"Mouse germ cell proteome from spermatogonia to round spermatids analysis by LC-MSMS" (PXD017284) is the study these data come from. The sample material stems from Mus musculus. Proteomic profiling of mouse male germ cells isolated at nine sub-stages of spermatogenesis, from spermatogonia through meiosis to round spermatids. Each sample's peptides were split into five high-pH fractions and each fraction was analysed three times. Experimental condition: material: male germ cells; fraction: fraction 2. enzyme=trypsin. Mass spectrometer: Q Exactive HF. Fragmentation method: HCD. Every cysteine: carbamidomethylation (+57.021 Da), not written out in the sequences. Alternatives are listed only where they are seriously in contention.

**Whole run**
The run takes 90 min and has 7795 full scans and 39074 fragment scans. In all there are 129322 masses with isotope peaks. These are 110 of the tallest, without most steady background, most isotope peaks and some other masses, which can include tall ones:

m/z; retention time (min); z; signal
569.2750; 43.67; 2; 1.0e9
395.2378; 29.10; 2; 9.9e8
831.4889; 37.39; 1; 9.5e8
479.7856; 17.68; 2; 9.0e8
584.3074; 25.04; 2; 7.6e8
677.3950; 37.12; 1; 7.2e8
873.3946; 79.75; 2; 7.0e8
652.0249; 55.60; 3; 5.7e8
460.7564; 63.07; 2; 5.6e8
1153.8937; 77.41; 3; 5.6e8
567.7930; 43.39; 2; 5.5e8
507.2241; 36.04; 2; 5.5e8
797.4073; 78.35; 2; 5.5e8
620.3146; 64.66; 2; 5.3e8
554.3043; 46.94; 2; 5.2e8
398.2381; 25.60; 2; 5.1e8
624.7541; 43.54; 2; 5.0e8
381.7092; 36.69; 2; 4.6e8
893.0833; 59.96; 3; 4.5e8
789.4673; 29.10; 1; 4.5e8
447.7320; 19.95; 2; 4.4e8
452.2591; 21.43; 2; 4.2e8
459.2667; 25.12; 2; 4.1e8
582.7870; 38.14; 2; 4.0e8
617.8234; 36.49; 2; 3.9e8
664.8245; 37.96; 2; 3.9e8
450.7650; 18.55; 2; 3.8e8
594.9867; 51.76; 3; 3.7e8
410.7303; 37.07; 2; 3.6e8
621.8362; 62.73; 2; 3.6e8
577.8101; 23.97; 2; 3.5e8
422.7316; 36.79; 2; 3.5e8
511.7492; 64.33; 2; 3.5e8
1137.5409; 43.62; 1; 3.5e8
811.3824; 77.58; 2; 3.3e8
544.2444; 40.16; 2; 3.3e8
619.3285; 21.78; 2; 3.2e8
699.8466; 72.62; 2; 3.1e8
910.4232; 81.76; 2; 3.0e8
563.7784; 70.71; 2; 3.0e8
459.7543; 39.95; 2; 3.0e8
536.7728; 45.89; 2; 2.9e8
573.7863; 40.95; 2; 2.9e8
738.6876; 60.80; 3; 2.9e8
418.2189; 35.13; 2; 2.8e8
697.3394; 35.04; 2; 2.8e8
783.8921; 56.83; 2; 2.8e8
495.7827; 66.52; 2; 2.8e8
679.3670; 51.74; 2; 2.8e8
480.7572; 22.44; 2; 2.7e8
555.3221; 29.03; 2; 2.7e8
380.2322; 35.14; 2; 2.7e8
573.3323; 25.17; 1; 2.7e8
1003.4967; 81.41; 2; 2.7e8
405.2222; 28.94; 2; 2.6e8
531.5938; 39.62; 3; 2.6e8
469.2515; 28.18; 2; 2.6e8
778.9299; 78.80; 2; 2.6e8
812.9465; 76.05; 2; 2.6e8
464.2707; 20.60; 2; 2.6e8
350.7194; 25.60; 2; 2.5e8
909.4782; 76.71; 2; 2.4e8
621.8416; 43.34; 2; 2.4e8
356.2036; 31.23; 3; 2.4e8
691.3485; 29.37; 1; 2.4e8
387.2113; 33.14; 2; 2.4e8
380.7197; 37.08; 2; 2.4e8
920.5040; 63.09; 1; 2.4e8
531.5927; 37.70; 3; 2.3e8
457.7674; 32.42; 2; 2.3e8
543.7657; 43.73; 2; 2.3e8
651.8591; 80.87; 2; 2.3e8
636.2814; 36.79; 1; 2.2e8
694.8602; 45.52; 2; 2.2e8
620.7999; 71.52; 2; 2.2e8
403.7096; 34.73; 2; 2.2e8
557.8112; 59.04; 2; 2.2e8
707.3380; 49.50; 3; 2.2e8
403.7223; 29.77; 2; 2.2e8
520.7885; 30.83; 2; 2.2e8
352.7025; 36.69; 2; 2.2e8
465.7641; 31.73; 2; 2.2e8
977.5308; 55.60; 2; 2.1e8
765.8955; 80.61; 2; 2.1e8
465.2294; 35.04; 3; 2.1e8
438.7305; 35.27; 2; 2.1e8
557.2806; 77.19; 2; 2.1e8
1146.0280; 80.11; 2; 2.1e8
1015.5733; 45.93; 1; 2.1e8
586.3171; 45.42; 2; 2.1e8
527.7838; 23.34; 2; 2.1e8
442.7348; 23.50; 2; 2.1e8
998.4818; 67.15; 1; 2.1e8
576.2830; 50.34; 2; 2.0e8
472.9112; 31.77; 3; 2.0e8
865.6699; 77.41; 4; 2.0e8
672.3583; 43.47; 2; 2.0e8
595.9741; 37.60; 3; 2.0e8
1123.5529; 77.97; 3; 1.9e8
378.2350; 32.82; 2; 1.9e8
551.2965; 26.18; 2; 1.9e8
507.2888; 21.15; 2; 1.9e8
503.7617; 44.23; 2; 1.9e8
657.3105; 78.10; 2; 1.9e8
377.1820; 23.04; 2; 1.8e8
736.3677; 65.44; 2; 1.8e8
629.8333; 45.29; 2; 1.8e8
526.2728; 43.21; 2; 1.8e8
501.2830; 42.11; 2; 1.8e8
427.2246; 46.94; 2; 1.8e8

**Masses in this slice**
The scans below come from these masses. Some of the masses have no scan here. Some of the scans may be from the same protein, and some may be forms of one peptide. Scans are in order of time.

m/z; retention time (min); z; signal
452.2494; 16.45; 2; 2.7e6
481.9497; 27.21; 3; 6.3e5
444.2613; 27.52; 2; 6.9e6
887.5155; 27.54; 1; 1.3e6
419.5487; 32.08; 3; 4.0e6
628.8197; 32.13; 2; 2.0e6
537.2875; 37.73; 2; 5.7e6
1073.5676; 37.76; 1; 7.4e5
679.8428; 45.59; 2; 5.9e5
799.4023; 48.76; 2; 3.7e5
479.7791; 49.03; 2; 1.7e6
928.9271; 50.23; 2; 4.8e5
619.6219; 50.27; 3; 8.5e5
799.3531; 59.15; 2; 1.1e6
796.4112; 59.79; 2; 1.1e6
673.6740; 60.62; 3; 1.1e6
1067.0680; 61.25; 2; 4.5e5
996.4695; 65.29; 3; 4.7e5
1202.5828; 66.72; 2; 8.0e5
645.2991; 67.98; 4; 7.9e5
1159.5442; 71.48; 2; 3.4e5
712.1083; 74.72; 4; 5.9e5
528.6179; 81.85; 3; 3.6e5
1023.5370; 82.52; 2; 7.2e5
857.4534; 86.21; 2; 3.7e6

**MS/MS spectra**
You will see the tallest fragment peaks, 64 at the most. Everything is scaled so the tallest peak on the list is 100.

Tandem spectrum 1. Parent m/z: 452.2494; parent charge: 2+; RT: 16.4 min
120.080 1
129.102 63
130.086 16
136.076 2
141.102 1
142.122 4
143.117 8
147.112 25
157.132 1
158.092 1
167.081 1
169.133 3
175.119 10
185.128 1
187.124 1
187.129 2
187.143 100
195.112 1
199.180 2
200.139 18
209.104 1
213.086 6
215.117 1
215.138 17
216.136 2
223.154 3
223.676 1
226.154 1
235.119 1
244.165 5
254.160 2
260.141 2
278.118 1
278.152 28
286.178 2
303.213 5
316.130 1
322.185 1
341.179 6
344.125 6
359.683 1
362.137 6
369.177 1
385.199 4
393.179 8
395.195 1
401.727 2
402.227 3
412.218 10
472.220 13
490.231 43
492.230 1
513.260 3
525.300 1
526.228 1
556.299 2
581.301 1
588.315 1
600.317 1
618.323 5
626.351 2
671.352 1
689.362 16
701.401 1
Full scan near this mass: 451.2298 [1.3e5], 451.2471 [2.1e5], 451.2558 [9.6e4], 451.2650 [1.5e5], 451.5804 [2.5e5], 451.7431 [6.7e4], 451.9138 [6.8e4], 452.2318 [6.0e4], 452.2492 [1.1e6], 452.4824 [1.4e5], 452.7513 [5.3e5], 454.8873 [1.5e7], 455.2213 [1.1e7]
Sequence: TLAKPN[+0.9840]MK, probability 99%
Protein: Trifunctional enzyme subunit beta, mitochondrial (Hadhb, Q99JY0)
Peaks accounted for:
120.080 1 ?
129.102 63 y1-H2O
130.086 16 y1-NH3
136.076 2 ?
141.102 1 ?
142.122 4 ?
143.117 8 ?
147.112 25 y1
157.132 1 int LA-CO
158.092 1 ?
167.081 1 ?
169.133 3 ?
175.119 10 ?
185.128 1 int LA
187.124 1 ?
187.129 2 ?
187.143 100 a2
195.112 1 ?
199.180 2 ?
200.139 18 int AK
209.104 1 ?
213.086 6 int PN[+0.9840]
215.117 1 ?
215.138 17 b2
216.136 2 ?
223.154 3 ?
223.676 1 ?
226.154 1 int KP
235.119 1 ?
244.165 5 ?
254.160 2 ?
260.141 2 y2-H2O
278.118 1 ?
278.152 28 y2
286.178 2 b3
303.213 5 ?
316.130 1 ?
322.185 1 ?
341.179 6 int KPN[+0.9840]
344.125 6 int PN[+0.9840]M
359.683 1 ?
362.137 6 ?
369.177 1 ?
385.199 4 ?
393.179 8 y3
395.195 1 ?
401.727 2 y7++
402.227 3 ?
412.218 10 int AKPN[+0.9840]
472.220 13 y4-H2O
490.231 43 y4
492.230 1 ?
513.260 3 ?
525.300 1 ?
526.228 1 ?
556.299 2 ?
581.301 1 ?
588.315 1 ?
600.317 1 ?
618.323 5 y5
626.351 2 b6
671.352 1 ?
689.362 16 y6
701.401 1 ?

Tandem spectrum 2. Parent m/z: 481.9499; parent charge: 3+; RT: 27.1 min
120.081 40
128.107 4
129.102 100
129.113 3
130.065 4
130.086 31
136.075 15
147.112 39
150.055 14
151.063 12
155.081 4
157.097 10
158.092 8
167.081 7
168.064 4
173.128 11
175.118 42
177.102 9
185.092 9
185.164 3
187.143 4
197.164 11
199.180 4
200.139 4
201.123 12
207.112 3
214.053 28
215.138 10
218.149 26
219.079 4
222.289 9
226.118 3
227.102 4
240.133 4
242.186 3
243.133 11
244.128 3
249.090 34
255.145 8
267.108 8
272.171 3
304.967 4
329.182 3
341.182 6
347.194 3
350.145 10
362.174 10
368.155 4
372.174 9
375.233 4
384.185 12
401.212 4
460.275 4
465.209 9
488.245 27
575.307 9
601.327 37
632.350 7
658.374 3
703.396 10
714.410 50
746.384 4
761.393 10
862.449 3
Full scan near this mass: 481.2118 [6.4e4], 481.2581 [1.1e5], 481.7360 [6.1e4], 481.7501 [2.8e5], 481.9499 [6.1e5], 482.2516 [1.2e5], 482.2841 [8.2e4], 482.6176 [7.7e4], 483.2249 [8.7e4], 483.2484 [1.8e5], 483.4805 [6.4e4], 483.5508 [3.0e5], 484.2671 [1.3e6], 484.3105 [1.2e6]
Sequence: unassigned
Some peaks fit a peptide that may have been co-isolated: TM[+15.9949]IISPER, 2+, precursor 481.75. Ions: 175.118 y1, 249.090 b2, 362.174 b3, 401.212 y3, 488.245 y4, 601.327 y5, 714.410 y6

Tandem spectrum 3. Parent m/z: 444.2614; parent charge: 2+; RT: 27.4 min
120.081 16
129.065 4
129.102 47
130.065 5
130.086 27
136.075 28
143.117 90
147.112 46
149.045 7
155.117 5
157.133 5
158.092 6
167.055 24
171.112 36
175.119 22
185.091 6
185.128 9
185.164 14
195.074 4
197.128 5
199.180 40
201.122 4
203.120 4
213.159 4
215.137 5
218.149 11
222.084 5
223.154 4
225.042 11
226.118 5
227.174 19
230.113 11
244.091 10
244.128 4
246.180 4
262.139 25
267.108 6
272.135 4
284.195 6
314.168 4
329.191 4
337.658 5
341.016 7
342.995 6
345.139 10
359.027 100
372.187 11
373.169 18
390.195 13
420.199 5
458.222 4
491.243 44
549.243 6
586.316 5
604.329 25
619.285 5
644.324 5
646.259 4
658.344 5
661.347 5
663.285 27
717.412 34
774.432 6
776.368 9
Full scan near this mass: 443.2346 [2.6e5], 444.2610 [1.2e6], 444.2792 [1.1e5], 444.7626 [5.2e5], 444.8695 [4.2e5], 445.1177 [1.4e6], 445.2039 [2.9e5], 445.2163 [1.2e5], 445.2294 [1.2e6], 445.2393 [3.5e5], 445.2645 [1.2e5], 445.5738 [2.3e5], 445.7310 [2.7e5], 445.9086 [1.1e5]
Sequence: AVLLTQDK, probability 95%
Protein: tRNA (guanine(6)-N(2))-methyltransferase THUMP3 (Thumpd3, P97770)
Peaks accounted for:
120.081 16 ?
129.065 4 ?
129.102 47 y1-H2O
130.065 5 ?
130.086 27 y1-NH3
136.075 28 ?
143.117 90 a2
147.112 46 y1
149.045 7 ?
155.117 5 ?
157.133 5 ?
158.092 6 ?
167.055 24 ?
171.112 36 b2
175.119 22 ?
185.091 6 ?
185.128 9 ?
185.164 14 int VL-CO
195.074 4 ?
197.128 5 int LT-H2O
199.180 40 ?
201.122 4 ?
203.120 4 ?
213.159 4 int VL
215.137 5 int LT
218.149 11 ?
222.084 5 ?
223.154 4 ?
225.042 11 ?
226.118 5 ?
227.174 19 ?
230.113 11 int TQ
244.091 10 int QD
244.128 4 y2-H2O
246.180 4 ?
262.139 25 y2
267.108 6 ?
272.135 4 ?
284.195 6 b3
314.168 4 ?
329.191 4 ?
337.658 5 ?
341.016 7 ?
342.995 6 ?
345.139 10 int TQD
359.027 100 ?
372.187 11 y3-H2O
373.169 18 y3-NH3
390.195 13 y3
420.199 5 ?
458.222 4 int LTQD
491.243 44 y4
549.243 6 ?
586.316 5 y5-H2O
604.329 25 y5
619.285 5 ?
644.324 5 ?
646.259 4 ?
658.344 5 ?
661.347 5 ?
663.285 27 ?
717.412 34 y6
774.432 6 ?
776.368 9 ?
Looks chimeric with: LLNEMNR, 2+, precursor 445.23. Ions: 175.119 y1, 227.174 b2, 420.199 y3, 549.243 y4, 663.285 y5, 776.368 y6

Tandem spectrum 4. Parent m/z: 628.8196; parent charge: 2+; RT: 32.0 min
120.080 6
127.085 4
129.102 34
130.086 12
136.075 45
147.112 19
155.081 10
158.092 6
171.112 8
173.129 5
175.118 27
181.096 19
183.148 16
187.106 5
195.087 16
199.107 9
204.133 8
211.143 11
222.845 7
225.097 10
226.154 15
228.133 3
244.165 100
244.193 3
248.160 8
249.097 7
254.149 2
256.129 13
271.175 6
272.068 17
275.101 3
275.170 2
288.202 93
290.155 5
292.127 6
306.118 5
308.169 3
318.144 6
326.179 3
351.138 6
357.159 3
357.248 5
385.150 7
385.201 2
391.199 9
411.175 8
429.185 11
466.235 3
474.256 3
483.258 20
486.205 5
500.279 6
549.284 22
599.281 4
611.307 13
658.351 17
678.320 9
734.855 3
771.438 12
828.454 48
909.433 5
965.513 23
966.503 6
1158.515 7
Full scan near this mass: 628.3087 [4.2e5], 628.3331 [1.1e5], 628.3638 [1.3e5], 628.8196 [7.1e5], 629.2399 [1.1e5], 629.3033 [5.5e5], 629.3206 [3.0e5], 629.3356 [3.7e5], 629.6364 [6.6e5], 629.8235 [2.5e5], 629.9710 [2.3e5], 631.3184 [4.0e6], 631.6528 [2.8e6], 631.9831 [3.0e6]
Sequence: YQHGLGTPDLR, probability 99%
Protein: UV radiation resistance-associated protein (Uvrag, Q8K245)
Peaks accounted for:
120.080 6 ?
127.085 4 ?
129.102 34 ?
130.086 12 ?
136.075 45 imm Y
147.112 19 ?
155.081 10 ?
158.092 6 y1-NH3
171.112 8 int GL
173.129 5 ?
175.118 27 y1
181.096 19 int TP-H2O
183.148 16 ?
187.106 5 ?
195.087 16 int HG
199.107 9 int TP
204.133 8 ?
211.143 11 ?
222.845 7 ?
225.097 10 ?
226.154 15 ?
228.133 3 int GLG
244.165 100 ?
244.193 3 ?
248.160 8 ?
249.097 7 ?
254.149 2 ?
256.129 13 int GTP
271.175 6 y2-NH3
272.068 17 ?
275.101 3 b2-NH3
275.170 2 ?
288.202 93 y2
290.155 5 ?
292.127 6 b2
306.118 5 ?
308.169 3 int HGL
318.144 6 ?
326.179 3 ?
351.138 6 ?
357.159 3 ?
357.248 5 ?
385.150 7 ?
385.201 2 ?
391.199 9 ?
411.175 8 b3-H2O
429.185 11 b3
466.235 3 ?
474.256 3 y9-H2O++
483.258 20 y9++
486.205 5 b4
500.279 6 y4
549.284 22 ?
599.281 4 ?
611.307 13 ?
658.351 17 y6
678.320 9 ?
734.855 3 ?
771.438 12 y7
828.454 48 y8
909.433 5 ?
965.513 23 y9
966.503 6 ?
1158.515 7 ?

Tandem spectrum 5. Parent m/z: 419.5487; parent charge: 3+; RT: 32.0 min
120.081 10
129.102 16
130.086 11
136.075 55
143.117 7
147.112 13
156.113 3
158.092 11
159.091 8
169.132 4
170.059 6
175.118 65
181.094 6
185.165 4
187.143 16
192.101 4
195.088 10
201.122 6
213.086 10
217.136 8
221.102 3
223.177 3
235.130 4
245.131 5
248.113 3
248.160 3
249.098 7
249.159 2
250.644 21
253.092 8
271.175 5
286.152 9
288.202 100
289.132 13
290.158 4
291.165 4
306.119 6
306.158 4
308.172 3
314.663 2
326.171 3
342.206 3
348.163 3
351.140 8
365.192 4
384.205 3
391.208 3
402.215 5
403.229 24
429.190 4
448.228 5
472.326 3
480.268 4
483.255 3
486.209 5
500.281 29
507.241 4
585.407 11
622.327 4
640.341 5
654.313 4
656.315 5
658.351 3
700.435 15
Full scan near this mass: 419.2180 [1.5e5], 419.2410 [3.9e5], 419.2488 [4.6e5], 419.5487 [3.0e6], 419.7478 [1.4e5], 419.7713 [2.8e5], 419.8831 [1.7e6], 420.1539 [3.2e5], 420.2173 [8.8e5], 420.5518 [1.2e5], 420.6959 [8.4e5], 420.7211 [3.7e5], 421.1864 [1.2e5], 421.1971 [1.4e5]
The same neutral mass as scan 4, in a different charge state and at about the same time. Shared peaks include scan 4's b3, b4, y1, y2, y4, y6 and y9++.
Sequence: YQHGLGTPDLR, probability 99%
Protein: UV radiation resistance-associated protein (Uvrag, Q8K245)
Peaks accounted for:
120.081 10 ?
129.102 16 ?
130.086 11 ?
136.075 55 imm Y
143.117 7 ?
147.112 13 ?
156.113 3 ?
158.092 11 y1-NH3
159.091 8 ?
169.132 4 ?
170.059 6 ?
175.118 65 y1
181.094 6 ?
185.165 4 ?
187.143 16 ?
192.101 4 ?
195.088 10 int HG
201.122 6 ?
213.086 10 int PD
217.136 8 ?
221.102 3 ?
223.177 3 ?
235.130 4 ?
245.131 5 ?
248.113 3 ?
248.160 3 ?
249.098 7 ?
249.159 2 ?
250.644 21 y4++
253.092 8 ?
271.175 5 y2-NH3
286.152 9 ?
288.202 100 y2
289.132 13 ?
290.158 4 ?
291.165 4 ?
306.119 6 ?
306.158 4 ?
308.172 3 int HGL
314.663 2 ?
326.171 3 int PDL
342.206 3 ?
348.163 3 ?
351.140 8 ?
365.192 4 y10+++
384.205 3 ?
391.208 3 ?
402.215 5 ?
403.229 24 y3
429.190 4 b3
448.228 5 ?
472.326 3 ?
480.268 4 ?
483.255 3 y9++
486.209 5 b4
500.281 29 y4
507.241 4 ?
585.407 11 ?
622.327 4 ?
640.341 5 y6-H2O
654.313 4 ?
656.315 5 b6
658.351 3 y6
700.435 15 ?

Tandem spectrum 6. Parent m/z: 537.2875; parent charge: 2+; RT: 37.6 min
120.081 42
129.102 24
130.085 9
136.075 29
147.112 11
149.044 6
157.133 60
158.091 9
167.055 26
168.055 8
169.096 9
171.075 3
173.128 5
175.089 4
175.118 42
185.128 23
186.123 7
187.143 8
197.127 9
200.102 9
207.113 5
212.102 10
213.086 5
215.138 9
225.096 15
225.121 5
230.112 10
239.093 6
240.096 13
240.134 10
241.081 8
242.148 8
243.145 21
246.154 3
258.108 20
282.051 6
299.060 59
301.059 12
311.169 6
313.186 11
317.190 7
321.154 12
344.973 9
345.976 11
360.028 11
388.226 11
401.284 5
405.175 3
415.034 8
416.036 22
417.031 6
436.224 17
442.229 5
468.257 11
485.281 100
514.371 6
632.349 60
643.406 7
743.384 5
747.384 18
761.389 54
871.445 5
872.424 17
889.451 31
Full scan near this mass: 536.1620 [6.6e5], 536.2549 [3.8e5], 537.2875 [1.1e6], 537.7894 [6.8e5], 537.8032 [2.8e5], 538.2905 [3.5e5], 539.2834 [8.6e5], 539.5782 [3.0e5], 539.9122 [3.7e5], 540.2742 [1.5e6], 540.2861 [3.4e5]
Sequence: ALQEFPAAAR, probability 99%
Protein: Bifunctional peptidase and (3S)-lysyl hydroxylase Jmjd7 (Jmjd7, P0C872)
Peaks accounted for:
120.081 42 imm F
129.102 24 ?
130.085 9 ?
136.075 29 ?
147.112 11 ?
149.044 6 ?
157.133 60 a2
158.091 9 y1-NH3
167.055 26 ?
168.055 8 ?
169.096 9 int PA
171.075 3 ?
173.128 5 ?
175.089 4 ?
175.118 42 y1
185.128 23 b2
186.123 7 ?
187.143 8 ?
197.127 9 ?
200.102 9 ?
207.113 5 ?
212.102 10 ?
213.086 5 ?
215.138 9 ?
225.096 15 ?
225.121 5 ?
230.112 10 int QE-CO
239.093 6 ?
240.096 13 int QE-H2O
240.134 10 int PAA
241.081 8 ?
242.148 8 int LQ
243.145 21 y5++
246.154 3 y2
258.108 20 int QE
282.051 6 ?
299.060 59 ?
301.059 12 ?
311.169 6 int PAAA
313.186 11 b3
317.190 7 y3
321.154 12 ?
344.973 9 ?
345.976 11 ?
360.028 11 ?
388.226 11 y4
401.284 5 ?
405.175 3 int QEF
415.034 8 ?
416.036 22 ?
417.031 6 ?
436.224 17 y8-H2O++
442.229 5 b4
468.257 11 y5-NH3
485.281 100 y5
514.371 6 ?
632.349 60 y6
643.406 7 ?
743.384 5 y7-H2O
747.384 18 ?
761.389 54 y7
871.445 5 y8-H2O
872.424 17 y8-NH3
889.451 31 y8

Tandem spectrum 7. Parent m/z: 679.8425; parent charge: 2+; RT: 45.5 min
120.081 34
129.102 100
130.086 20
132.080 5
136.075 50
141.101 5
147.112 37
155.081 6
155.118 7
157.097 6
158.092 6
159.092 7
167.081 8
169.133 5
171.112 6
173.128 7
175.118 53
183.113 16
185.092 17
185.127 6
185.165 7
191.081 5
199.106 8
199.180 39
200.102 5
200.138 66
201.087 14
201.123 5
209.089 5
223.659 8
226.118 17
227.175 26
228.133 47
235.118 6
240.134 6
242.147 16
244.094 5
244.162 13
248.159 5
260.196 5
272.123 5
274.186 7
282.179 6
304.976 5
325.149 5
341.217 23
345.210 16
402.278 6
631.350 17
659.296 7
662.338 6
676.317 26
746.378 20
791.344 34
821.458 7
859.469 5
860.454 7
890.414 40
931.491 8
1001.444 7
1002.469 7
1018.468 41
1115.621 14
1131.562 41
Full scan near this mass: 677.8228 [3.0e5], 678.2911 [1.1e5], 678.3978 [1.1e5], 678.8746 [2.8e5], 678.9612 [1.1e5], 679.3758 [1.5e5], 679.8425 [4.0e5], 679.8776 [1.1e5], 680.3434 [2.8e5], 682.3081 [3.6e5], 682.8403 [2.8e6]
Sequence: NLLQVDQNCVR, probability 99%
Protein: UV radiation resistance-associated protein (Uvrag, Q8K245)
Peaks accounted for:
120.081 34 ?
129.102 100 ?
130.086 20 ?
132.080 5 ?
136.075 50 ?
141.101 5 ?
147.112 37 ?
155.081 6 ?
155.118 7 ?
157.097 6 ?
158.092 6 y1-NH3
159.092 7 ?
167.081 8 ?
169.133 5 ?
171.112 6 ?
173.128 7 ?
175.118 53 y1
183.113 16 ?
185.092 17 ?
185.127 6 ?
185.165 7 ?
191.081 5 ?
199.106 8 ?
199.180 39 ?
200.102 5 ?
200.138 66 a2
201.087 14 ?
201.123 5 ?
209.089 5 ?
223.659 8 ?
226.118 17 ?
227.175 26 ?
228.133 47 b2
235.118 6 ?
240.134 6 ?
242.147 16 ?
244.094 5 ?
244.162 13 ?
248.159 5 ?
260.196 5 ?
272.123 5 ?
274.186 7 y2
282.179 6 ?
304.976 5 ?
325.149 5 ?
341.217 23 b3
345.210 16 ?
402.278 6 ?
631.350 17 ?
659.296 7 y5-NH3
662.338 6 ?
676.317 26 y5
746.378 20 ?
791.344 34 y6
821.458 7 ?
859.469 5 ?
860.454 7 ?
890.414 40 y7
931.491 8 ?
1001.444 7 y8-NH3
1002.469 7 ?
1018.468 41 y8
1115.621 14 ?
1131.562 41 y9

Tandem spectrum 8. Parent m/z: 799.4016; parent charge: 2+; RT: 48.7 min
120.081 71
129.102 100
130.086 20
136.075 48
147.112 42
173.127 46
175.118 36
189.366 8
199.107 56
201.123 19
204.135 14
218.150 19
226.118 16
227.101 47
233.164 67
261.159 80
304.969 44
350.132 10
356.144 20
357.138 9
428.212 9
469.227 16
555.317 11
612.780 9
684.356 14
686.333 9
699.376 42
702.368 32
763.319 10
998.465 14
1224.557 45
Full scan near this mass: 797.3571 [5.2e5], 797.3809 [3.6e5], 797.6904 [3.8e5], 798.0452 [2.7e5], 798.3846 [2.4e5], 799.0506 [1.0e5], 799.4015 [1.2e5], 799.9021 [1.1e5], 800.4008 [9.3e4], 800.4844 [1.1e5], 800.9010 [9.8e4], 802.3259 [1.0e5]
Sequence: LFLPEGPCEHTVAK, probability 99%
Protein: Superkiller complex protein 2 (Skic2, Q6NZR5)
Peaks accounted for:
120.081 71 imm F
129.102 100 y1-H2O
130.086 20 y1-NH3
136.075 48 ?
147.112 42 y1
173.127 46 ?
175.118 36 ?
189.366 8 ?
199.107 56 int PE-CO
201.123 19 y2-NH3
204.135 14 ?
218.150 19 y2
226.118 16 ?
227.101 47 int PE
233.164 67 a2
261.159 80 b2
304.969 44 ?
350.132 10 ?
356.144 20 ?
357.138 9 ?
428.212 9 ?
469.227 16 ?
555.317 11 y5
612.780 9 y11++
684.356 14 y6
686.333 9 ?
699.376 42 ?
702.368 32 ?
763.319 10 ?
998.465 14 y9
1224.557 45 y11

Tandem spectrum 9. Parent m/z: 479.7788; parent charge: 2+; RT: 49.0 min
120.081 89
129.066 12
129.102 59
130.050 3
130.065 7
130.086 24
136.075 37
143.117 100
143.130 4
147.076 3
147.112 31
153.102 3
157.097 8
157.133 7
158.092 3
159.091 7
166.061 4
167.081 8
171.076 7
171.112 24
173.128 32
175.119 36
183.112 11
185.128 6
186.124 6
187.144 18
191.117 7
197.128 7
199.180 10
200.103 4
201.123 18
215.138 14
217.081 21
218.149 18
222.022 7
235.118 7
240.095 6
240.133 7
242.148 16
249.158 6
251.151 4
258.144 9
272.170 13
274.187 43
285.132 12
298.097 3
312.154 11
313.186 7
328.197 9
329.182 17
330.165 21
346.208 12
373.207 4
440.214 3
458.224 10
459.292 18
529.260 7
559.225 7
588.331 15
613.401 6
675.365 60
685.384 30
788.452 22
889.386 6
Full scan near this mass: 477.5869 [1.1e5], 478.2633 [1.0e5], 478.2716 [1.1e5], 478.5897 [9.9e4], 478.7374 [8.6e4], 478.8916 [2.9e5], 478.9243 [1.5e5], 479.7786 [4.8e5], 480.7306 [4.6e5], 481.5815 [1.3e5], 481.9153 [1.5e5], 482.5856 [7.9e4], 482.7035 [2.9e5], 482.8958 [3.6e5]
Sequence: GIISELQAK, probability 99%
Protein: Folliculin (Flcn, Q8QZS3)
Peaks accounted for:
120.081 89 ?
129.066 12 ?
129.102 59 y1-H2O
130.050 3 ?
130.065 7 ?
130.086 24 y1-NH3
136.075 37 ?
143.117 100 a2
143.130 4 ?
147.076 3 ?
147.112 31 y1
153.102 3 b2-H2O
157.097 8 ?
157.133 7 ?
158.092 3 ?
159.091 7 ?
166.061 4 ?
167.081 8 ?
171.076 7 ?
171.112 24 b2
173.128 32 ?
175.119 36 ?
183.112 11 ?
185.128 6 ?
186.124 6 ?
187.144 18 ?
191.117 7 ?
197.128 7 ?
199.180 10 ?
200.103 4 ?
201.123 18 y2-NH3
215.138 14 ?
217.081 21 ?
218.149 18 y2
222.022 7 ?
235.118 7 ?
240.095 6 ?
240.133 7 ?
242.148 16 ?
249.158 6 ?
251.151 4 ?
258.144 9 ?
272.170 13 ?
274.187 43 ?
285.132 12 ?
298.097 3 ?
312.154 11 int ISE-H2O
313.186 7 int LQA
328.197 9 y3-H2O
329.182 17 y3-NH3
330.165 21 int ISE
346.208 12 y3
373.207 4 ?
440.214 3 ?
458.224 10 int SELQ
459.292 18 y4
529.260 7 ?
559.225 7 ?
588.331 15 y5
613.401 6 ?
675.365 60 y6
685.384 30 ?
788.452 22 y7
889.386 6 ?

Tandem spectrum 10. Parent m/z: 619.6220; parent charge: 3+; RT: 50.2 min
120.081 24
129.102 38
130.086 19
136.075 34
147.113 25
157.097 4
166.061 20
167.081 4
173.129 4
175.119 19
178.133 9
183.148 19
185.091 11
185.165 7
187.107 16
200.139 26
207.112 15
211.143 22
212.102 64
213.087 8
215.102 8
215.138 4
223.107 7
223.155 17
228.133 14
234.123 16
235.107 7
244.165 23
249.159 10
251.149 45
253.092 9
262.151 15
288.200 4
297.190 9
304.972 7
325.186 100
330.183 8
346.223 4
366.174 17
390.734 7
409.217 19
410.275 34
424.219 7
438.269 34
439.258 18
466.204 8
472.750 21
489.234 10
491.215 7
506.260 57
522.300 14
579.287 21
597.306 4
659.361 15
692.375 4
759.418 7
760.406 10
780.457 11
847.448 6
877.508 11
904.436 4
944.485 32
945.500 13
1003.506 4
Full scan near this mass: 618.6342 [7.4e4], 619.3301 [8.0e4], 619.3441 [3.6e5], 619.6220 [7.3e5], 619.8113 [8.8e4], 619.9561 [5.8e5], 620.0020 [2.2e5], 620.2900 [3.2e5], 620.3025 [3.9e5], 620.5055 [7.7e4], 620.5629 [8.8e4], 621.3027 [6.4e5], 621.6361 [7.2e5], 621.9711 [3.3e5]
Sequence: LHDVSDMDPSTHIFSR, probability 99%
Protein: TBC1 domain family member 31 (Tbc1d31, Q6NXY1)
Peaks accounted for:
120.081 24 imm F
129.102 38 ?
130.086 19 ?
136.075 34 ?
147.113 25 ?
157.097 4 ?
166.061 20 ?
167.081 4 ?
173.129 4 ?
175.119 19 y1
178.133 9 ?
183.148 19 ?
185.091 11 ?
185.165 7 ?
187.107 16 ?
200.139 26 ?
207.112 15 ?
211.143 22 ?
212.102 64 ?
213.087 8 ?
215.102 8 ?
215.138 4 ?
223.107 7 ?
223.155 17 a2
228.133 14 ?
234.123 16 ?
235.107 7 ?
244.165 23 ?
249.159 10 ?
251.149 45 b2
253.092 9 ?
262.151 15 y2
288.200 4 ?
297.190 9 ?
304.972 7 ?
325.186 100 ?
330.183 8 y5++
346.223 4 ?
366.174 17 b3
390.734 7 ?
409.217 19 y3
410.275 34 ?
424.219 7 y7++
438.269 34 ?
439.258 18 ?
466.204 8 ?
472.750 21 y8++
489.234 10 ?
491.215 7 ?
506.260 57 ?
522.300 14 y4
579.287 21 ?
597.306 4 ?
659.361 15 y5
692.375 4 ?
759.418 7 ?
760.406 10 y6
780.457 11 ?
847.448 6 y7
877.508 11 ?
904.436 4 ?
944.485 32 y8
945.500 13 ?
1003.506 4 ?

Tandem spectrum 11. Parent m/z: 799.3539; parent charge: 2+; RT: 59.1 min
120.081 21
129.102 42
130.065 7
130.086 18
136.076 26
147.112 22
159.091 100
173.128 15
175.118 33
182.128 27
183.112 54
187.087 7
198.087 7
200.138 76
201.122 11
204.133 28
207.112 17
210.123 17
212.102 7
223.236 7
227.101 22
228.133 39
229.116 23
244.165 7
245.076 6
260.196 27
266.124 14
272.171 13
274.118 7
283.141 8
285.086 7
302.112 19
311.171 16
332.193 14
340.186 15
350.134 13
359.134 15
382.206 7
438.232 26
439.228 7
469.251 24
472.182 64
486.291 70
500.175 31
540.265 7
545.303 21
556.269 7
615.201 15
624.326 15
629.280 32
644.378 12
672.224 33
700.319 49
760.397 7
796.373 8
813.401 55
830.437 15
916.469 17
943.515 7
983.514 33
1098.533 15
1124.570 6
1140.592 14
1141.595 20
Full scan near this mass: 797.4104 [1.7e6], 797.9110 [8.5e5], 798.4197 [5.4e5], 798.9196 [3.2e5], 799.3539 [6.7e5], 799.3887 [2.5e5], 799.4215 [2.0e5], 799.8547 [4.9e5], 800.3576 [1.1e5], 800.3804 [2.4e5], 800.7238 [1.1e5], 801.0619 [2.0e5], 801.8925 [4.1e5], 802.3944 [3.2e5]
Sequence: [-17.0265]-QSDWDGIIACHQGK, probability 99%
Protein: WD repeat domain 36 (Wdr36, Q3TAQ9)
Peaks accounted for:
120.081 21 ?
129.102 42 y1-H2O
130.065 7 ?
130.086 18 y1-NH3
136.076 26 ?
147.112 22 y1
159.091 100 imm W
173.128 15 ?
175.118 33 ?
182.128 27 ?
183.112 54 ?
187.087 7 ?
198.087 7 ?
200.138 76 ?
201.122 11 ?
204.133 28 y2
207.112 17 ?
210.123 17 ?
212.102 7 ?
223.236 7 ?
227.101 22 ?
228.133 39 ?
229.116 23 ?
244.165 7 ?
245.076 6 ?
260.196 27 ?
266.124 14 ?
272.171 13 ?
274.118 7 ?
283.141 8 ?
285.086 7 ?
302.112 19 ?
311.171 16 ?
332.193 14 y3
340.186 15 ?
350.134 13 ?
359.134 15 int WDG
382.206 7 ?
438.232 26 ?
439.228 7 ?
469.251 24 y4
472.182 64 a4
486.291 70 ?
500.175 31 b4
540.265 7 ?
545.303 21 ?
556.269 7 ?
615.201 15 b5
624.326 15 ?
629.280 32 y5
644.378 12 ?
672.224 33 b6
700.319 49 y6
760.397 7 ?
796.373 8 y7-NH3
813.401 55 y7
830.437 15 ?
916.469 17 ?
943.515 7 ?
983.514 33 y9
1098.533 15 y10
1124.570 6 ?
1140.592 14 ?
1141.595 20 ?

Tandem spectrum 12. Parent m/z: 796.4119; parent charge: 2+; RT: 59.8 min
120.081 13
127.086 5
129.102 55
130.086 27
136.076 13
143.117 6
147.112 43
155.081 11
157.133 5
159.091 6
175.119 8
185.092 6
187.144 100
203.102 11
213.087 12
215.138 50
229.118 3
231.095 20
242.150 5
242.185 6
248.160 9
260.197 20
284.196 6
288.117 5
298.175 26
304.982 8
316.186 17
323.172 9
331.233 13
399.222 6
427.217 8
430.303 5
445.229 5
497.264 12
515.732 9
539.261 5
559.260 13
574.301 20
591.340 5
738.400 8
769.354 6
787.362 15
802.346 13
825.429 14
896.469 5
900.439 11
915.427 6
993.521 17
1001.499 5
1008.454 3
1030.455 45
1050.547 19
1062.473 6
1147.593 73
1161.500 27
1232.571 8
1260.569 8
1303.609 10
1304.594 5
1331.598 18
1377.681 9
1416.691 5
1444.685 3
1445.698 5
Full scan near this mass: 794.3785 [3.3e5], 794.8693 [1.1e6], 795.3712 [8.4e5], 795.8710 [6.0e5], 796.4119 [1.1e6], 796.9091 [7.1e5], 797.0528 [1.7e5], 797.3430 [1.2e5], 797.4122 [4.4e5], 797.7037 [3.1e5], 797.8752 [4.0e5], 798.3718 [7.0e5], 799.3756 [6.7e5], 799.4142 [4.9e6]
Sequence: TITEPGPASFTEITK, probability 99%
Protein: Ubiquitin carboxyl-terminal hydrolase 37 (Usp37, Q8C0R0)
Peaks accounted for:
120.081 13 imm F
127.086 5 int PG-CO
129.102 55 y1-H2O
130.086 27 y1-NH3
136.076 13 ?
143.117 6 ?
147.112 43 y1
155.081 11 int PG
157.133 5 ?
159.091 6 ?
175.119 8 ?
185.092 6 ?
187.144 100 a2
203.102 11 int TE-CO
213.087 12 int TE-H2O
215.138 50 b2
229.118 3 ?
231.095 20 int TE
242.150 5 ?
242.185 6 ?
248.160 9 y2
260.197 20 ?
284.196 6 ?
288.117 5 ?
298.175 26 b3-H2O
304.982 8 ?
316.186 17 b3
323.172 9 int PGPA
331.233 13 ?
399.222 6 ?
427.217 8 b4-H2O
430.303 5 ?
445.229 5 b4
497.264 12 y9++
515.732 9 ?
539.261 5 ?
559.260 13 ?
574.301 20 y11++
591.340 5 ?
738.400 8 y6
769.354 6 ?
787.362 15 ?
802.346 13 ?
825.429 14 y7
896.469 5 y8
900.439 11 ?
915.427 6 ?
993.521 17 y9
1001.499 5 b10
1008.454 3 ?
1030.455 45 ?
1050.547 19 y10
1062.473 6 ?
1147.593 73 y11
1161.500 27 ?
1232.571 8 ?
1260.569 8 ?
1303.609 10 ?
1304.594 5 ?
1331.598 18 ?
1377.681 9 y13
1416.691 5 ?
1444.685 3 ?
1445.698 5 b14
Looks chimeric with: RWTDENIDMVALK, 2+, precursor 795.90. Ions: 260.197 y2, 331.233 y3, 430.303 y4, 559.260 b4, 802.346 b6, 915.427 b7, 1030.455 b8, 1161.500 b9, 1260.569 b10, 1331.598 b11, 1444.685 b12

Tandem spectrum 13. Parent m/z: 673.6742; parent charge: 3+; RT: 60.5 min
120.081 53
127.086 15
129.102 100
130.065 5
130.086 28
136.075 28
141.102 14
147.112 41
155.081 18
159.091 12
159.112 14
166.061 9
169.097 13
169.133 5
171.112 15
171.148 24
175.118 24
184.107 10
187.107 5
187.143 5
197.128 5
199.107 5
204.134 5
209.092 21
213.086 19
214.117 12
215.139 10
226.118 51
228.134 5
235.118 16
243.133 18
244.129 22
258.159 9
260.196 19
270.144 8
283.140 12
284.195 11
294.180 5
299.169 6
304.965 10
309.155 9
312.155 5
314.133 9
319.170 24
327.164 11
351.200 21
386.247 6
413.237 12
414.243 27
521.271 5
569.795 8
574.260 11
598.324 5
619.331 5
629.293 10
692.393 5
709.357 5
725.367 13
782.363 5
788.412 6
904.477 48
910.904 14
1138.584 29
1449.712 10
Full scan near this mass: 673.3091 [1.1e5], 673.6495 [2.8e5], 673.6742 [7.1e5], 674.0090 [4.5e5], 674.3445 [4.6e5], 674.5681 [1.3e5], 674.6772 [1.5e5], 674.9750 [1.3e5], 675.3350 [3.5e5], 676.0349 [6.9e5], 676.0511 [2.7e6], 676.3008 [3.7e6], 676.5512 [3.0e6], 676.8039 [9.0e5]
Sequence: DKGPATPDVPHPDDLIGFK, probability 99%
Protein: Superkiller complex protein 2 (Skic2, Q6NZR5)
Peaks accounted for:
120.081 53 imm F
127.086 15 ?
129.102 100 y1-H2O
130.065 5 ?
130.086 28 y1-NH3
136.075 28 ?
141.102 14 ?
147.112 41 y1
155.081 18 ?
159.091 12 ?
159.112 14 ?
166.061 9 ?
169.097 13 ?
169.133 5 ?
171.112 15 ?
171.148 24 ?
175.118 24 ?
184.107 10 ?
187.107 5 ?
187.143 5 ?
197.128 5 ?
199.107 5 ?
204.134 5 ?
209.092 21 ?
213.086 19 ?
214.117 12 ?
215.139 10 ?
226.118 51 b2-H2O
228.134 5 ?
235.118 16 ?
243.133 18 ?
244.129 22 b2
258.159 9 ?
260.196 19 ?
270.144 8 int PAT
283.140 12 b3-H2O
284.195 11 int LIG
294.180 5 y2
299.169 6 ?
304.965 10 ?
309.155 9 ?
312.155 5 int PDV
314.133 9 int TPD
319.170 24 ?
327.164 11 int GPAT
351.200 21 y3
386.247 6 ?
413.237 12 ?
414.243 27 ?
521.271 5 y9++
569.795 8 y10++
574.260 11 ?
598.324 5 ?
619.331 5 y11++
629.293 10 ?
692.393 5 y6
709.357 5 ?
725.367 13 y13++
782.363 5 b8
788.412 6 ?
904.477 48 y8
910.904 14 ?
1138.584 29 y10
1449.712 10 y13

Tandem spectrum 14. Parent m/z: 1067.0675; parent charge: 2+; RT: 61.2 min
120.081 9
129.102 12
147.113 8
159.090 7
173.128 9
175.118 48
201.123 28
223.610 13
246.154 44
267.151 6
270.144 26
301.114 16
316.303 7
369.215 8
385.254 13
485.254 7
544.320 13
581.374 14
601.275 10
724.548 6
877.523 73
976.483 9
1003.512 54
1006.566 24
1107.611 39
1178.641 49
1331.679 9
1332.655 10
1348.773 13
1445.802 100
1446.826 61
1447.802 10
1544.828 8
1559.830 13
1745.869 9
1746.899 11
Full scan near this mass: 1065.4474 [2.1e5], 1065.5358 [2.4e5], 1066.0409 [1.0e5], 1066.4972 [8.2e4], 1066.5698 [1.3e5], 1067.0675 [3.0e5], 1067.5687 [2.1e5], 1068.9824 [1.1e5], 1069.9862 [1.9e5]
Sequence: SISVGENPGLATEPQAPVPIR selected as M+1, probability 99%
Protein: Mitogen-activated protein kinase-binding protein 1 (Mapkbp1, Q6NS57)
Peaks accounted for:
120.081 9 ?
129.102 12 ?
147.113 8 ?
159.090 7 ?
173.128 9 a2
175.118 48 y1
201.123 28 b2
223.610 13 ?
246.154 44 ?
267.151 6 ?
270.144 26 b3-H2O
301.114 16 int GEN
316.303 7 ?
369.215 8 b4-H2O
385.254 13 y3
485.254 7 ?
544.320 13 ?
581.374 14 y5
601.275 10 ?
724.548 6 ?
877.523 73 y8
976.483 9 ?
1003.512 54 ?
1006.566 24 y9
1107.611 39 y10
1178.641 49 y11
1331.679 9 ?
1332.655 10 ?
1348.773 13 ?
1445.802 100 y14
1446.826 61 ?
1447.802 10 ?
1544.828 8 ?
1559.830 13 y15
1745.869 9 ?
1746.899 11 ?

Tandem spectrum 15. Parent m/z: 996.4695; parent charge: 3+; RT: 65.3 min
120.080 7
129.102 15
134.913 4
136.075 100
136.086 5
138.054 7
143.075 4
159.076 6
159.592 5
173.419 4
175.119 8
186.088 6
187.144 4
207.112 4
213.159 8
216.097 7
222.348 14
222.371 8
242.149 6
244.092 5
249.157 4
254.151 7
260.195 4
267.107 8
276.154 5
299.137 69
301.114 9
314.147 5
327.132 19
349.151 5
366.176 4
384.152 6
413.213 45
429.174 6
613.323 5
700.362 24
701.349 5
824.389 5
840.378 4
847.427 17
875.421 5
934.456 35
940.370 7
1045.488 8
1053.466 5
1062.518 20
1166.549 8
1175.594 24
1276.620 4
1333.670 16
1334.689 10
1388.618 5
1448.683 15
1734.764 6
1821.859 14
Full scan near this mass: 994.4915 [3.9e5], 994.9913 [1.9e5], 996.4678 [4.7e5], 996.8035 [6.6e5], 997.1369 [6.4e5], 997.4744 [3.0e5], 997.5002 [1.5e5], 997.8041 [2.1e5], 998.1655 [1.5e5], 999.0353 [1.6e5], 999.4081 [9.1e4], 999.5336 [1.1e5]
Sequence: YYGQN[+0.9840]GQQILSASQDGTLQSFSTVHEK, probability 95%
Protein: WD repeat domain 36 (Wdr36, Q3TAQ9)
Peaks accounted for:
120.080 7 imm F
129.102 15 y1-H2O
134.913 4 ?
136.075 100 imm Y
136.086 5 ?
138.054 7 ?
143.075 4 ?
159.076 6 int SA
159.592 5 ?
173.419 4 ?
175.119 8 ?
186.088 6 int GQ
187.144 4 ?
207.112 4 y3++
213.159 8 ?
216.097 7 int SQ
222.348 14 ?
222.371 8 ?
242.149 6 int QI
244.092 5 int QN[+0.9840]
249.157 4 ?
254.151 7 ?
260.195 4 ?
267.107 8 int HE
276.154 5 y2
299.137 69 a2
301.114 9 int GQN[+0.9840]
314.147 5 int GQQ
327.132 19 b2
349.151 5 int YGQ
366.176 4 int VHE
384.152 6 b3
413.213 45 y3
429.174 6 int QN[+0.9840]GQ
613.323 5 y5
700.362 24 y6
701.349 5 ?
824.389 5 ?
840.378 4 ?
847.427 17 y7
875.421 5 ?
934.456 35 y8
940.370 7 b8
1045.488 8 y9-NH3
1053.466 5 b9
1062.518 20 y9
1166.549 8 b10
1175.594 24 y10
1276.620 4 ?
1333.670 16 y12
1334.689 10 ?
1388.618 5 ?
1448.683 15 y13
1734.764 6 ?
1821.859 14 y17

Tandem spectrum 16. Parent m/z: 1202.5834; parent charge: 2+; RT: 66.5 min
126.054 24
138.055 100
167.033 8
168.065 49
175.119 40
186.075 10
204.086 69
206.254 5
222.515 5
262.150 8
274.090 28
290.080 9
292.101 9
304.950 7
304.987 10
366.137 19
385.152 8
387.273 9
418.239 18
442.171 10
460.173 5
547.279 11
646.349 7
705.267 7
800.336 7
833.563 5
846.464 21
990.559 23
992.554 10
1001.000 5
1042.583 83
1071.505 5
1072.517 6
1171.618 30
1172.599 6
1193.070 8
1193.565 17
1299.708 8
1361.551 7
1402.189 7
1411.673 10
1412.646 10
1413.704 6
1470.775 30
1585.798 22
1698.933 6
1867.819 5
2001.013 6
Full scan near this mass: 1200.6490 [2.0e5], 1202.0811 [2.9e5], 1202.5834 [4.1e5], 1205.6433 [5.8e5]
Sequence: ECLGMNLDGNKEPVSLVESGVR selected as M+1, probability 99%
Protein: tRNA (guanine(6)-N(2))-methyltransferase THUMP3 (Thumpd3, P97770)
Peaks accounted for:
126.054 24 ?
138.055 100 ?
167.033 8 ?
168.065 49 ?
175.119 40 y1
186.075 10 ?
204.086 69 ?
206.254 5 ?
222.515 5 ?
262.150 8 ?
274.090 28 ?
290.080 9 b2
292.101 9 ?
304.950 7 ?
304.987 10 ?
366.137 19 ?
385.152 8 b3-H2O
387.273 9 ?
418.239 18 y4
442.171 10 b4-H2O
460.173 5 ?
547.279 11 y5
646.349 7 y6
705.267 7 b6
800.336 7 b7-H2O
833.563 5 ?
846.464 21 y8
990.559 23 ?
992.554 10 ?
1001.000 5 y19++
1042.583 83 y10
1071.505 5 ?
1072.517 6 ?
1171.618 30 y11
1172.599 6 ?
1193.070 8 parent-H2O++
1193.565 17 parent-NH3++
1299.708 8 y12
1361.551 7 b12
1402.189 7 ?
1411.673 10 ?
1412.646 10 ?
1413.704 6 ?
1470.775 30 y14
1585.798 22 y15
1698.933 6 ?
1867.819 5 ?
2001.013 6 y19

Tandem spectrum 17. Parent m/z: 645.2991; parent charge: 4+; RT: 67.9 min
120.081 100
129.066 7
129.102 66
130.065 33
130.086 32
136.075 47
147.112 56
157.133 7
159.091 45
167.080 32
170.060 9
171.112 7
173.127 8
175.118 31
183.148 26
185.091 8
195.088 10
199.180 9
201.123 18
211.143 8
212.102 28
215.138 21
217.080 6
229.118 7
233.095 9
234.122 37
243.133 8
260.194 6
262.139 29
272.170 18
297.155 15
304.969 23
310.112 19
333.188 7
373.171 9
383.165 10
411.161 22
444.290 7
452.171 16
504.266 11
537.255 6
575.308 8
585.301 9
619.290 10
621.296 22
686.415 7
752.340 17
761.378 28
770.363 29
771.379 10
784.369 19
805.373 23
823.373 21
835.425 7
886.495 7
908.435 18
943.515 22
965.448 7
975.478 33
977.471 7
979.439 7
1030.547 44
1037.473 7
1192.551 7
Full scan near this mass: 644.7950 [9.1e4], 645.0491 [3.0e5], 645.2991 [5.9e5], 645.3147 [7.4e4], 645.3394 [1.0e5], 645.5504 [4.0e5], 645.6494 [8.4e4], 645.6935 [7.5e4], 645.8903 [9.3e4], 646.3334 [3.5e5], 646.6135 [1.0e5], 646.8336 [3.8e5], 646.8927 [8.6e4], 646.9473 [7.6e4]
Sequence: TDGHPIMAAGSPCGHIGLWDLEDK selected as M+1, probability 99%
Protein: WD repeat domain 36 (Wdr36, Q3TAQ9)
Peaks accounted for:
120.081 100 ?
129.066 7 ?
129.102 66 y1-H2O
130.065 33 ?
130.086 32 y1-NH3
136.075 47 ?
147.112 56 y1
157.133 7 ?
159.091 45 imm W
167.080 32 ?
170.060 9 ?
171.112 7 ?
173.127 8 ?
175.118 31 ?
183.148 26 ?
185.091 8 ?
195.088 10 ?
199.180 9 ?
201.123 18 ?
211.143 8 ?
212.102 28 ?
215.138 21 ?
217.080 6 b2
229.118 7 ?
233.095 9 ?
234.122 37 ?
243.133 8 ?
260.194 6 ?
262.139 29 y2
272.170 18 ?
297.155 15 ?
304.969 23 ?
310.112 19 int DGH
333.188 7 ?
373.171 9 y3-H2O
383.165 10 a4
411.161 22 b4
444.290 7 ?
452.171 16 int PCGH
504.266 11 y4
537.255 6 ?
575.308 8 ?
585.301 9 ?
619.290 10 y5
621.296 22 b6
686.415 7 ?
752.340 17 b7
761.378 28 ?
770.363 29 y13++
771.379 10 ?
784.369 19 ?
805.373 23 y6
823.373 21 b8
835.425 7 ?
886.495 7 ?
908.435 18 ?
943.515 22 ?
965.448 7 ?
975.478 33 y8
977.471 7 ?
979.439 7 ?
1030.547 44 ?
1037.473 7 b20++
1192.551 7 ?

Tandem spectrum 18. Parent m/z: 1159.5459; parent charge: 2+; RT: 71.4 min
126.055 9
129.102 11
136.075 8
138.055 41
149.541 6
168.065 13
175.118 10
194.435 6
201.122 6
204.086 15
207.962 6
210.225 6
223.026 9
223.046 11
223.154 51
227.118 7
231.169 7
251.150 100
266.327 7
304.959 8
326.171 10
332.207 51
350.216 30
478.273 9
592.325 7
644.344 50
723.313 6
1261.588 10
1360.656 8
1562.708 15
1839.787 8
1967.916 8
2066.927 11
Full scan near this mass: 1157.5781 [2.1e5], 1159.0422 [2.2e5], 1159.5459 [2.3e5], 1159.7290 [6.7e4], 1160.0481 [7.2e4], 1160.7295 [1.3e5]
Sequence: HLVQNYSDVEELMDAGNINR selected as M+1, probability 90%
Protein: Kinesin-like protein KIF16B (Kif16b, B1AVY7)
Peaks accounted for:
126.055 9 ?
129.102 11 ?
136.075 8 imm Y
138.055 41 ?
149.541 6 ?
168.065 13 ?
175.118 10 y1
194.435 6 ?
201.122 6 ?
204.086 15 ?
207.962 6 ?
210.225 6 ?
223.026 9 ?
223.046 11 ?
223.154 51 a2
227.118 7 ?
231.169 7 ?
251.150 100 b2
266.327 7 ?
304.959 8 ?
326.171 10 ?
332.207 51 b3-H2O
350.216 30 b3
478.273 9 b4
592.325 7 b5
644.344 50 y6
723.313 6 ?
1261.588 10 y11
1360.656 8 y12
1562.708 15 y14
1839.787 8 y16
1967.916 8 ?
2066.927 11 y18

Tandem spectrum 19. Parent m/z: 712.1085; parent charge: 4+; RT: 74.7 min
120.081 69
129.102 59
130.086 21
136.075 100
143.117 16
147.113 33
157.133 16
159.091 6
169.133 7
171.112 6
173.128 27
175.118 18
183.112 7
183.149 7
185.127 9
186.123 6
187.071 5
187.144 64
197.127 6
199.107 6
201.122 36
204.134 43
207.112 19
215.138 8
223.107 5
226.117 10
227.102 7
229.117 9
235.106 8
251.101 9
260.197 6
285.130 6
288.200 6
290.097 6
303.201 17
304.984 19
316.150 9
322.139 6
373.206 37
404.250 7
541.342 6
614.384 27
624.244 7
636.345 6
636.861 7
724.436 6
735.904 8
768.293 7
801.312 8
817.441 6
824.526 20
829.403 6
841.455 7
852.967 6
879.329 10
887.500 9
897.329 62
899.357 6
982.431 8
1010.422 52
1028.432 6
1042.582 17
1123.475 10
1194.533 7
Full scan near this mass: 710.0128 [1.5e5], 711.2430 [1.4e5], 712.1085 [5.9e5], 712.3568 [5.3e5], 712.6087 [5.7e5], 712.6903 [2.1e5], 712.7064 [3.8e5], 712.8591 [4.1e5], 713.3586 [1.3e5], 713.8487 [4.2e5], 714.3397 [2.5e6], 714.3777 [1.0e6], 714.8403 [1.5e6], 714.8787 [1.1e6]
Sequence: EPYDHGSEILAYSIDLGDKQPLTVGK, probability 90%
Protein: Fibronectin type-III domain-containing protein 3A (Fndc3a, Q8BX90)
Peaks accounted for:
120.081 69 ?
129.102 59 y1-H2O
130.086 21 y1-NH3
136.075 100 imm Y
143.117 16 int LG-CO
147.113 33 y1
157.133 16 int LA-CO
159.091 6 ?
169.133 7 ?
171.112 6 int LG
173.128 27 int SI-CO
175.118 18 ?
183.112 7 int SI-H2O
183.149 7 ?
185.127 9 int LA
186.123 6 y2-H2O
187.071 5 ?
187.144 64 int LT-CO
197.127 6 int LT-H2O
199.107 6 a2
201.122 36 int SI
204.134 43 y2
207.112 19 int AY-CO
215.138 8 int LT
223.107 5 int YS-CO
226.117 10 int QP
227.102 7 b2
229.117 9 int ID
235.106 8 int AY
251.101 9 int YS
260.197 6 ?
285.130 6 ?
288.200 6 ?
290.097 6 ?
303.201 17 y3
304.984 19 ?
316.150 9 int SID
322.139 6 int AYS
373.206 37 ?
404.250 7 y4
541.342 6 ?
614.384 27 y6
624.244 7 b5-H2O
636.345 6 ?
636.861 7 ?
724.436 6 y7-H2O
735.904 8 y14++
768.293 7 b7-H2O
801.312 8 ?
817.441 6 y15++
824.526 20 ?
829.403 6 ?
841.455 7 ?
852.967 6 y16++
879.329 10 ?
887.500 9 ?
897.329 62 b8-H2O
899.357 6 ?
982.431 8 ?
1010.422 52 b9-H2O
1028.432 6 b9
1042.582 17 y10
1123.475 10 ?
1194.533 7 b11-H2O

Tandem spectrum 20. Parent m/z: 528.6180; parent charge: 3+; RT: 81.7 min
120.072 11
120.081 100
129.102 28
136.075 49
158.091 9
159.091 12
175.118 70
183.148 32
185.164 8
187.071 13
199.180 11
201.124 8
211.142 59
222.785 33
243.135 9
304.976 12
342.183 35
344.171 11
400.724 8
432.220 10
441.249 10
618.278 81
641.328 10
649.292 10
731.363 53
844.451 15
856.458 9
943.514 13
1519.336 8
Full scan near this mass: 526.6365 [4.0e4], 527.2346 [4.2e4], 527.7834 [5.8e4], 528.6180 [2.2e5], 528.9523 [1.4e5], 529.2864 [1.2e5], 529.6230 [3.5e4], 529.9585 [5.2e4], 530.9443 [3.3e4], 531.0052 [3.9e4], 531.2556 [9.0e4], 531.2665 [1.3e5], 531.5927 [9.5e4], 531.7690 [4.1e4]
Sequence: ADIPLMVIIGEQER, probability 99%
Protein: Histidine--tRNA ligase, mitochondrial (Hars2, Q99KK9)
Peaks accounted for:
120.072 11 ?
120.081 100 ?
129.102 28 ?
136.075 49 ?
158.091 9 y1-NH3
159.091 12 ?
175.118 70 y1
183.148 32 ?
185.164 8 ?
187.071 13 b2
199.180 11 ?
201.124 8 ?
211.142 59 ?
222.785 33 ?
243.135 9 ?
304.976 12 ?
342.183 35 int PLM
344.171 11 ?
400.724 8 ?
432.220 10 y3
441.249 10 int PLMV
618.278 81 y5
641.328 10 b6
649.292 10 ?
731.363 53 y6
844.451 15 y7
856.458 9 ?
943.514 13 y8
1519.336 8 ?

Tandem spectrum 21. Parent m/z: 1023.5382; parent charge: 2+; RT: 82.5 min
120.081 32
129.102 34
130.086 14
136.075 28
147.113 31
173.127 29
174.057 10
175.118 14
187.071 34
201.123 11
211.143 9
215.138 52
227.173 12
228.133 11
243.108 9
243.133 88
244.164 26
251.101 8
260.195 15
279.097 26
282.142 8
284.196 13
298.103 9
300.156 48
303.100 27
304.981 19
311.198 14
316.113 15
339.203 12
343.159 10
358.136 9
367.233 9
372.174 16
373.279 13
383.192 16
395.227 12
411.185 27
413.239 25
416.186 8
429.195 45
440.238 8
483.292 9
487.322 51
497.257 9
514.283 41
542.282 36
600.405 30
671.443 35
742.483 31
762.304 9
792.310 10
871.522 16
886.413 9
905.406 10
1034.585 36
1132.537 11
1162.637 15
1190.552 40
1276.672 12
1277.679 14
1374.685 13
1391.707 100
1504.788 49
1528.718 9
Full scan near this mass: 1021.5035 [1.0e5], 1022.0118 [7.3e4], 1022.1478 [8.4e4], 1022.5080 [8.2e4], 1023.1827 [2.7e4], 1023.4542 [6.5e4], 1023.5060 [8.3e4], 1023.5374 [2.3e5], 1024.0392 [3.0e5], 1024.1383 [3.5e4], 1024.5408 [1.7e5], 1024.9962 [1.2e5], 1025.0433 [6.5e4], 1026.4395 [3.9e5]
Sequence: LEEGLLNN[+0.9840]QYEAALNLLK, probability 55% / LEEGLLN[+0.9840]NQYEAALNLLK, probability 45%
Protein: WD repeat domain 36 (Wdr36, Q3TAQ9)
Peaks accounted for (top candidate):
120.081 32 ?
129.102 34 y1-H2O
130.086 14 y1-NH3
136.075 28 imm Y
147.113 31 y1
173.127 29 ?
174.057 10 ?
175.118 14 ?
187.071 34 int EG
201.123 11 ?
211.143 9 ?
215.138 52 a2
227.173 12 int LL
228.133 11 int LN
243.108 9 ?
243.133 88 b2
244.164 26 ?
251.101 8 ?
260.195 15 y2
279.097 26 ?
282.142 8 int EGL-H2O
284.196 13 int GLL
298.103 9 int EEG-H2O
300.156 48 int EGL
303.100 27 ?
304.981 19 ?
311.198 14 ?
316.113 15 int EEG
339.203 12 ?
343.159 10 int LNN[+0.9840]
358.136 9 int NN[+0.9840]Q
367.233 9 ?
372.174 16 b3
373.279 13 y3
383.192 16 ?
395.227 12 ?
411.185 27 b4-H2O
413.239 25 int EGLL
416.186 8 ?
429.195 45 b4
440.238 8 ?
483.292 9 ?
487.322 51 y4
497.257 9 ?
514.283 41 a5
542.282 36 b5
600.405 30 y5
671.443 35 y6
742.483 31 y7
762.304 9 ?
792.310 10 ?
871.522 16 y8
886.413 9 ?
905.406 10 ?
1034.585 36 y9
1132.537 11 ?
1162.637 15 y10
1190.552 40 ?
1276.672 12 ?
1277.679 14 y11
1374.685 13 y12-NH3
1391.707 100 y12
1504.788 49 y13
1528.718 9 ?

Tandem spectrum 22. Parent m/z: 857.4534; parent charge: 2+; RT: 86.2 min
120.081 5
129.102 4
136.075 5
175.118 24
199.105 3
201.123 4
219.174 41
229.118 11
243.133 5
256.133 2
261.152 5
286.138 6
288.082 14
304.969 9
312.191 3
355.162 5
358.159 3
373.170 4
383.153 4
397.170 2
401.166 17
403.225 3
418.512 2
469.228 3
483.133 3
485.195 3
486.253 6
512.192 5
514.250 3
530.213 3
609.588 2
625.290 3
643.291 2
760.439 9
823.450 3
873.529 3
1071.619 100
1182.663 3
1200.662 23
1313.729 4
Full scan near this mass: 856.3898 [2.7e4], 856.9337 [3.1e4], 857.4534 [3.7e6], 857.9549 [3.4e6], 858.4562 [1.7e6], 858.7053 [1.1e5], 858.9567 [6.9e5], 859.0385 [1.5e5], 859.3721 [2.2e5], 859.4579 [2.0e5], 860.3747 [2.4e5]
Sequence: LGDDLEPTLMLLLDR, probability 99%
Protein: Cullin-associated NEDD8-dissociated protein 2 (Cand2, Q6ZQ73)
Peaks accounted for:
120.081 5 ?
129.102 4 ?
136.075 5 ?
175.118 24 y1
199.105 3 int PT
201.123 4 int DL-CO
219.174 41 ?
229.118 11 int DL
243.133 5 int LE
256.133 2 ?
261.152 5 ?
286.138 6 b3
288.082 14 int GDD
304.969 9 ?
312.191 3 int PTL
355.162 5 ?
358.159 3 int DLE
373.170 4 a4
383.153 4 b4-H2O
397.170 2 ?
401.166 17 b4
403.225 3 y3
418.512 2 ?
469.228 3 ?
483.133 3 ?
485.195 3 ?
486.253 6 a5
512.192 5 ?
514.250 3 b5
530.213 3 ?
609.588 2 ?
625.290 3 ?
643.291 2 b6
760.439 9 y6
823.450 3 ?
873.529 3 y7
1071.619 100 y9
1182.663 3 y10-H2O
1200.662 23 y10
1313.729 4 ?

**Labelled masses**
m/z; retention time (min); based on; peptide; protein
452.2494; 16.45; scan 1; TLAKPN[+0.9840]MK; Hadhb
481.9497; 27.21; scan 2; unlabelled; -
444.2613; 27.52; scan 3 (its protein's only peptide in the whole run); AVLLTQDK; Thumpd3 (rests on one peptide)
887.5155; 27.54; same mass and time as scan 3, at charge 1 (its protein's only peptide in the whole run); AVLLTQDK; Thumpd3 (rests on one peptide)
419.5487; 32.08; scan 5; YQHGLGTPDLR; Uvrag
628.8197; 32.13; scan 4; YQHGLGTPDLR; Uvrag
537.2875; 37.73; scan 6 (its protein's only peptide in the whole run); ALQEFPAAAR; Jmjd7 (rests on one peptide)
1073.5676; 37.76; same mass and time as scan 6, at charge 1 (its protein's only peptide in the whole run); ALQEFPAAAR; Jmjd7 (rests on one peptide)
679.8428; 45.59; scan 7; NLLQVDQNCVR; Uvrag
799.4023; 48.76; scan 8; LFLPEGPCEHTVAK; Skic2
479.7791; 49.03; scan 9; GIISELQAK; Flcn
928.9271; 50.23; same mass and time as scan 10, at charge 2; LHDVSDMDPSTHIFSR; Tbc1d31
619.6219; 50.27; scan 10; LHDVSDMDPSTHIFSR; Tbc1d31
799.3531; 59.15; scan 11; [-17.0265]-QSDWDGIIACHQGK; Wdr36
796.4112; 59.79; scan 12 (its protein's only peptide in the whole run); TITEPGPASFTEITK; Usp37 (rests on one peptide)
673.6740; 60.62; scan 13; DKGPATPDVPHPDDLIGFK; Skic2
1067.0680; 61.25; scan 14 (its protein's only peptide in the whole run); SISVGENPGLATEPQAPVPIR selected as M+1; Mapkbp1 (rests on one peptide)
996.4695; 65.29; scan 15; YYGQN[+0.9840]GQQILSASQDGTLQSFSTVHEK; Wdr36
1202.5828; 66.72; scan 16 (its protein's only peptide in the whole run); ECLGMNLDGNKEPVSLVESGVR selected as M+1; Thumpd3 (rests on one peptide)
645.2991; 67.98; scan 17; TDGHPIMAAGSPCGHIGLWDLEDK selected as M+1; Wdr36
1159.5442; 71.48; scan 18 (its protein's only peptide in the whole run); HLVQNYSDVEELMDAGNINR selected as M+1; Kif16b (rests on one peptide)
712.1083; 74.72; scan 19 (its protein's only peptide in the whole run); EPYDHGSEILAYSIDLGDKQPLTVGK; Fndc3a (rests on one peptide)
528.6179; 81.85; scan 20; ADIPLMVIIGEQER; Hars2
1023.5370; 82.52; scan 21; LEEGLLNN[+0.9840]QYEAALNLLK (site uncertain); Wdr36
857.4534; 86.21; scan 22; LGDDLEPTLMLLLDR; Cand2

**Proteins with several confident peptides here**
- Scans 3 and 16: 2 peptides of tRNA (guanine(6)-N(2))-methyltransferase THUMP3 (Thumpd3, P97770). These scans cover residues 11-32 and 443-450 of its 505 residues.
- Scans 4, 5 and 7: 2 peptides of UV radiation resistance-associated protein (Uvrag, Q8K245). These scans cover residues 177-187 and 437-447 of its 698 residues.
- Scans 8 and 13: 2 peptides of Superkiller complex protein 2 (Skic2, Q6NZR5). These scans cover residues 885-917 of its 1244 residues.
- Scans 11, 15, 17 and 21: 4 peptides of WD repeat domain 36 (Wdr36, Q3TAQ9). These scans cover residues 246-269, 334-360, 401-414 and 779-796 of its 899 residues.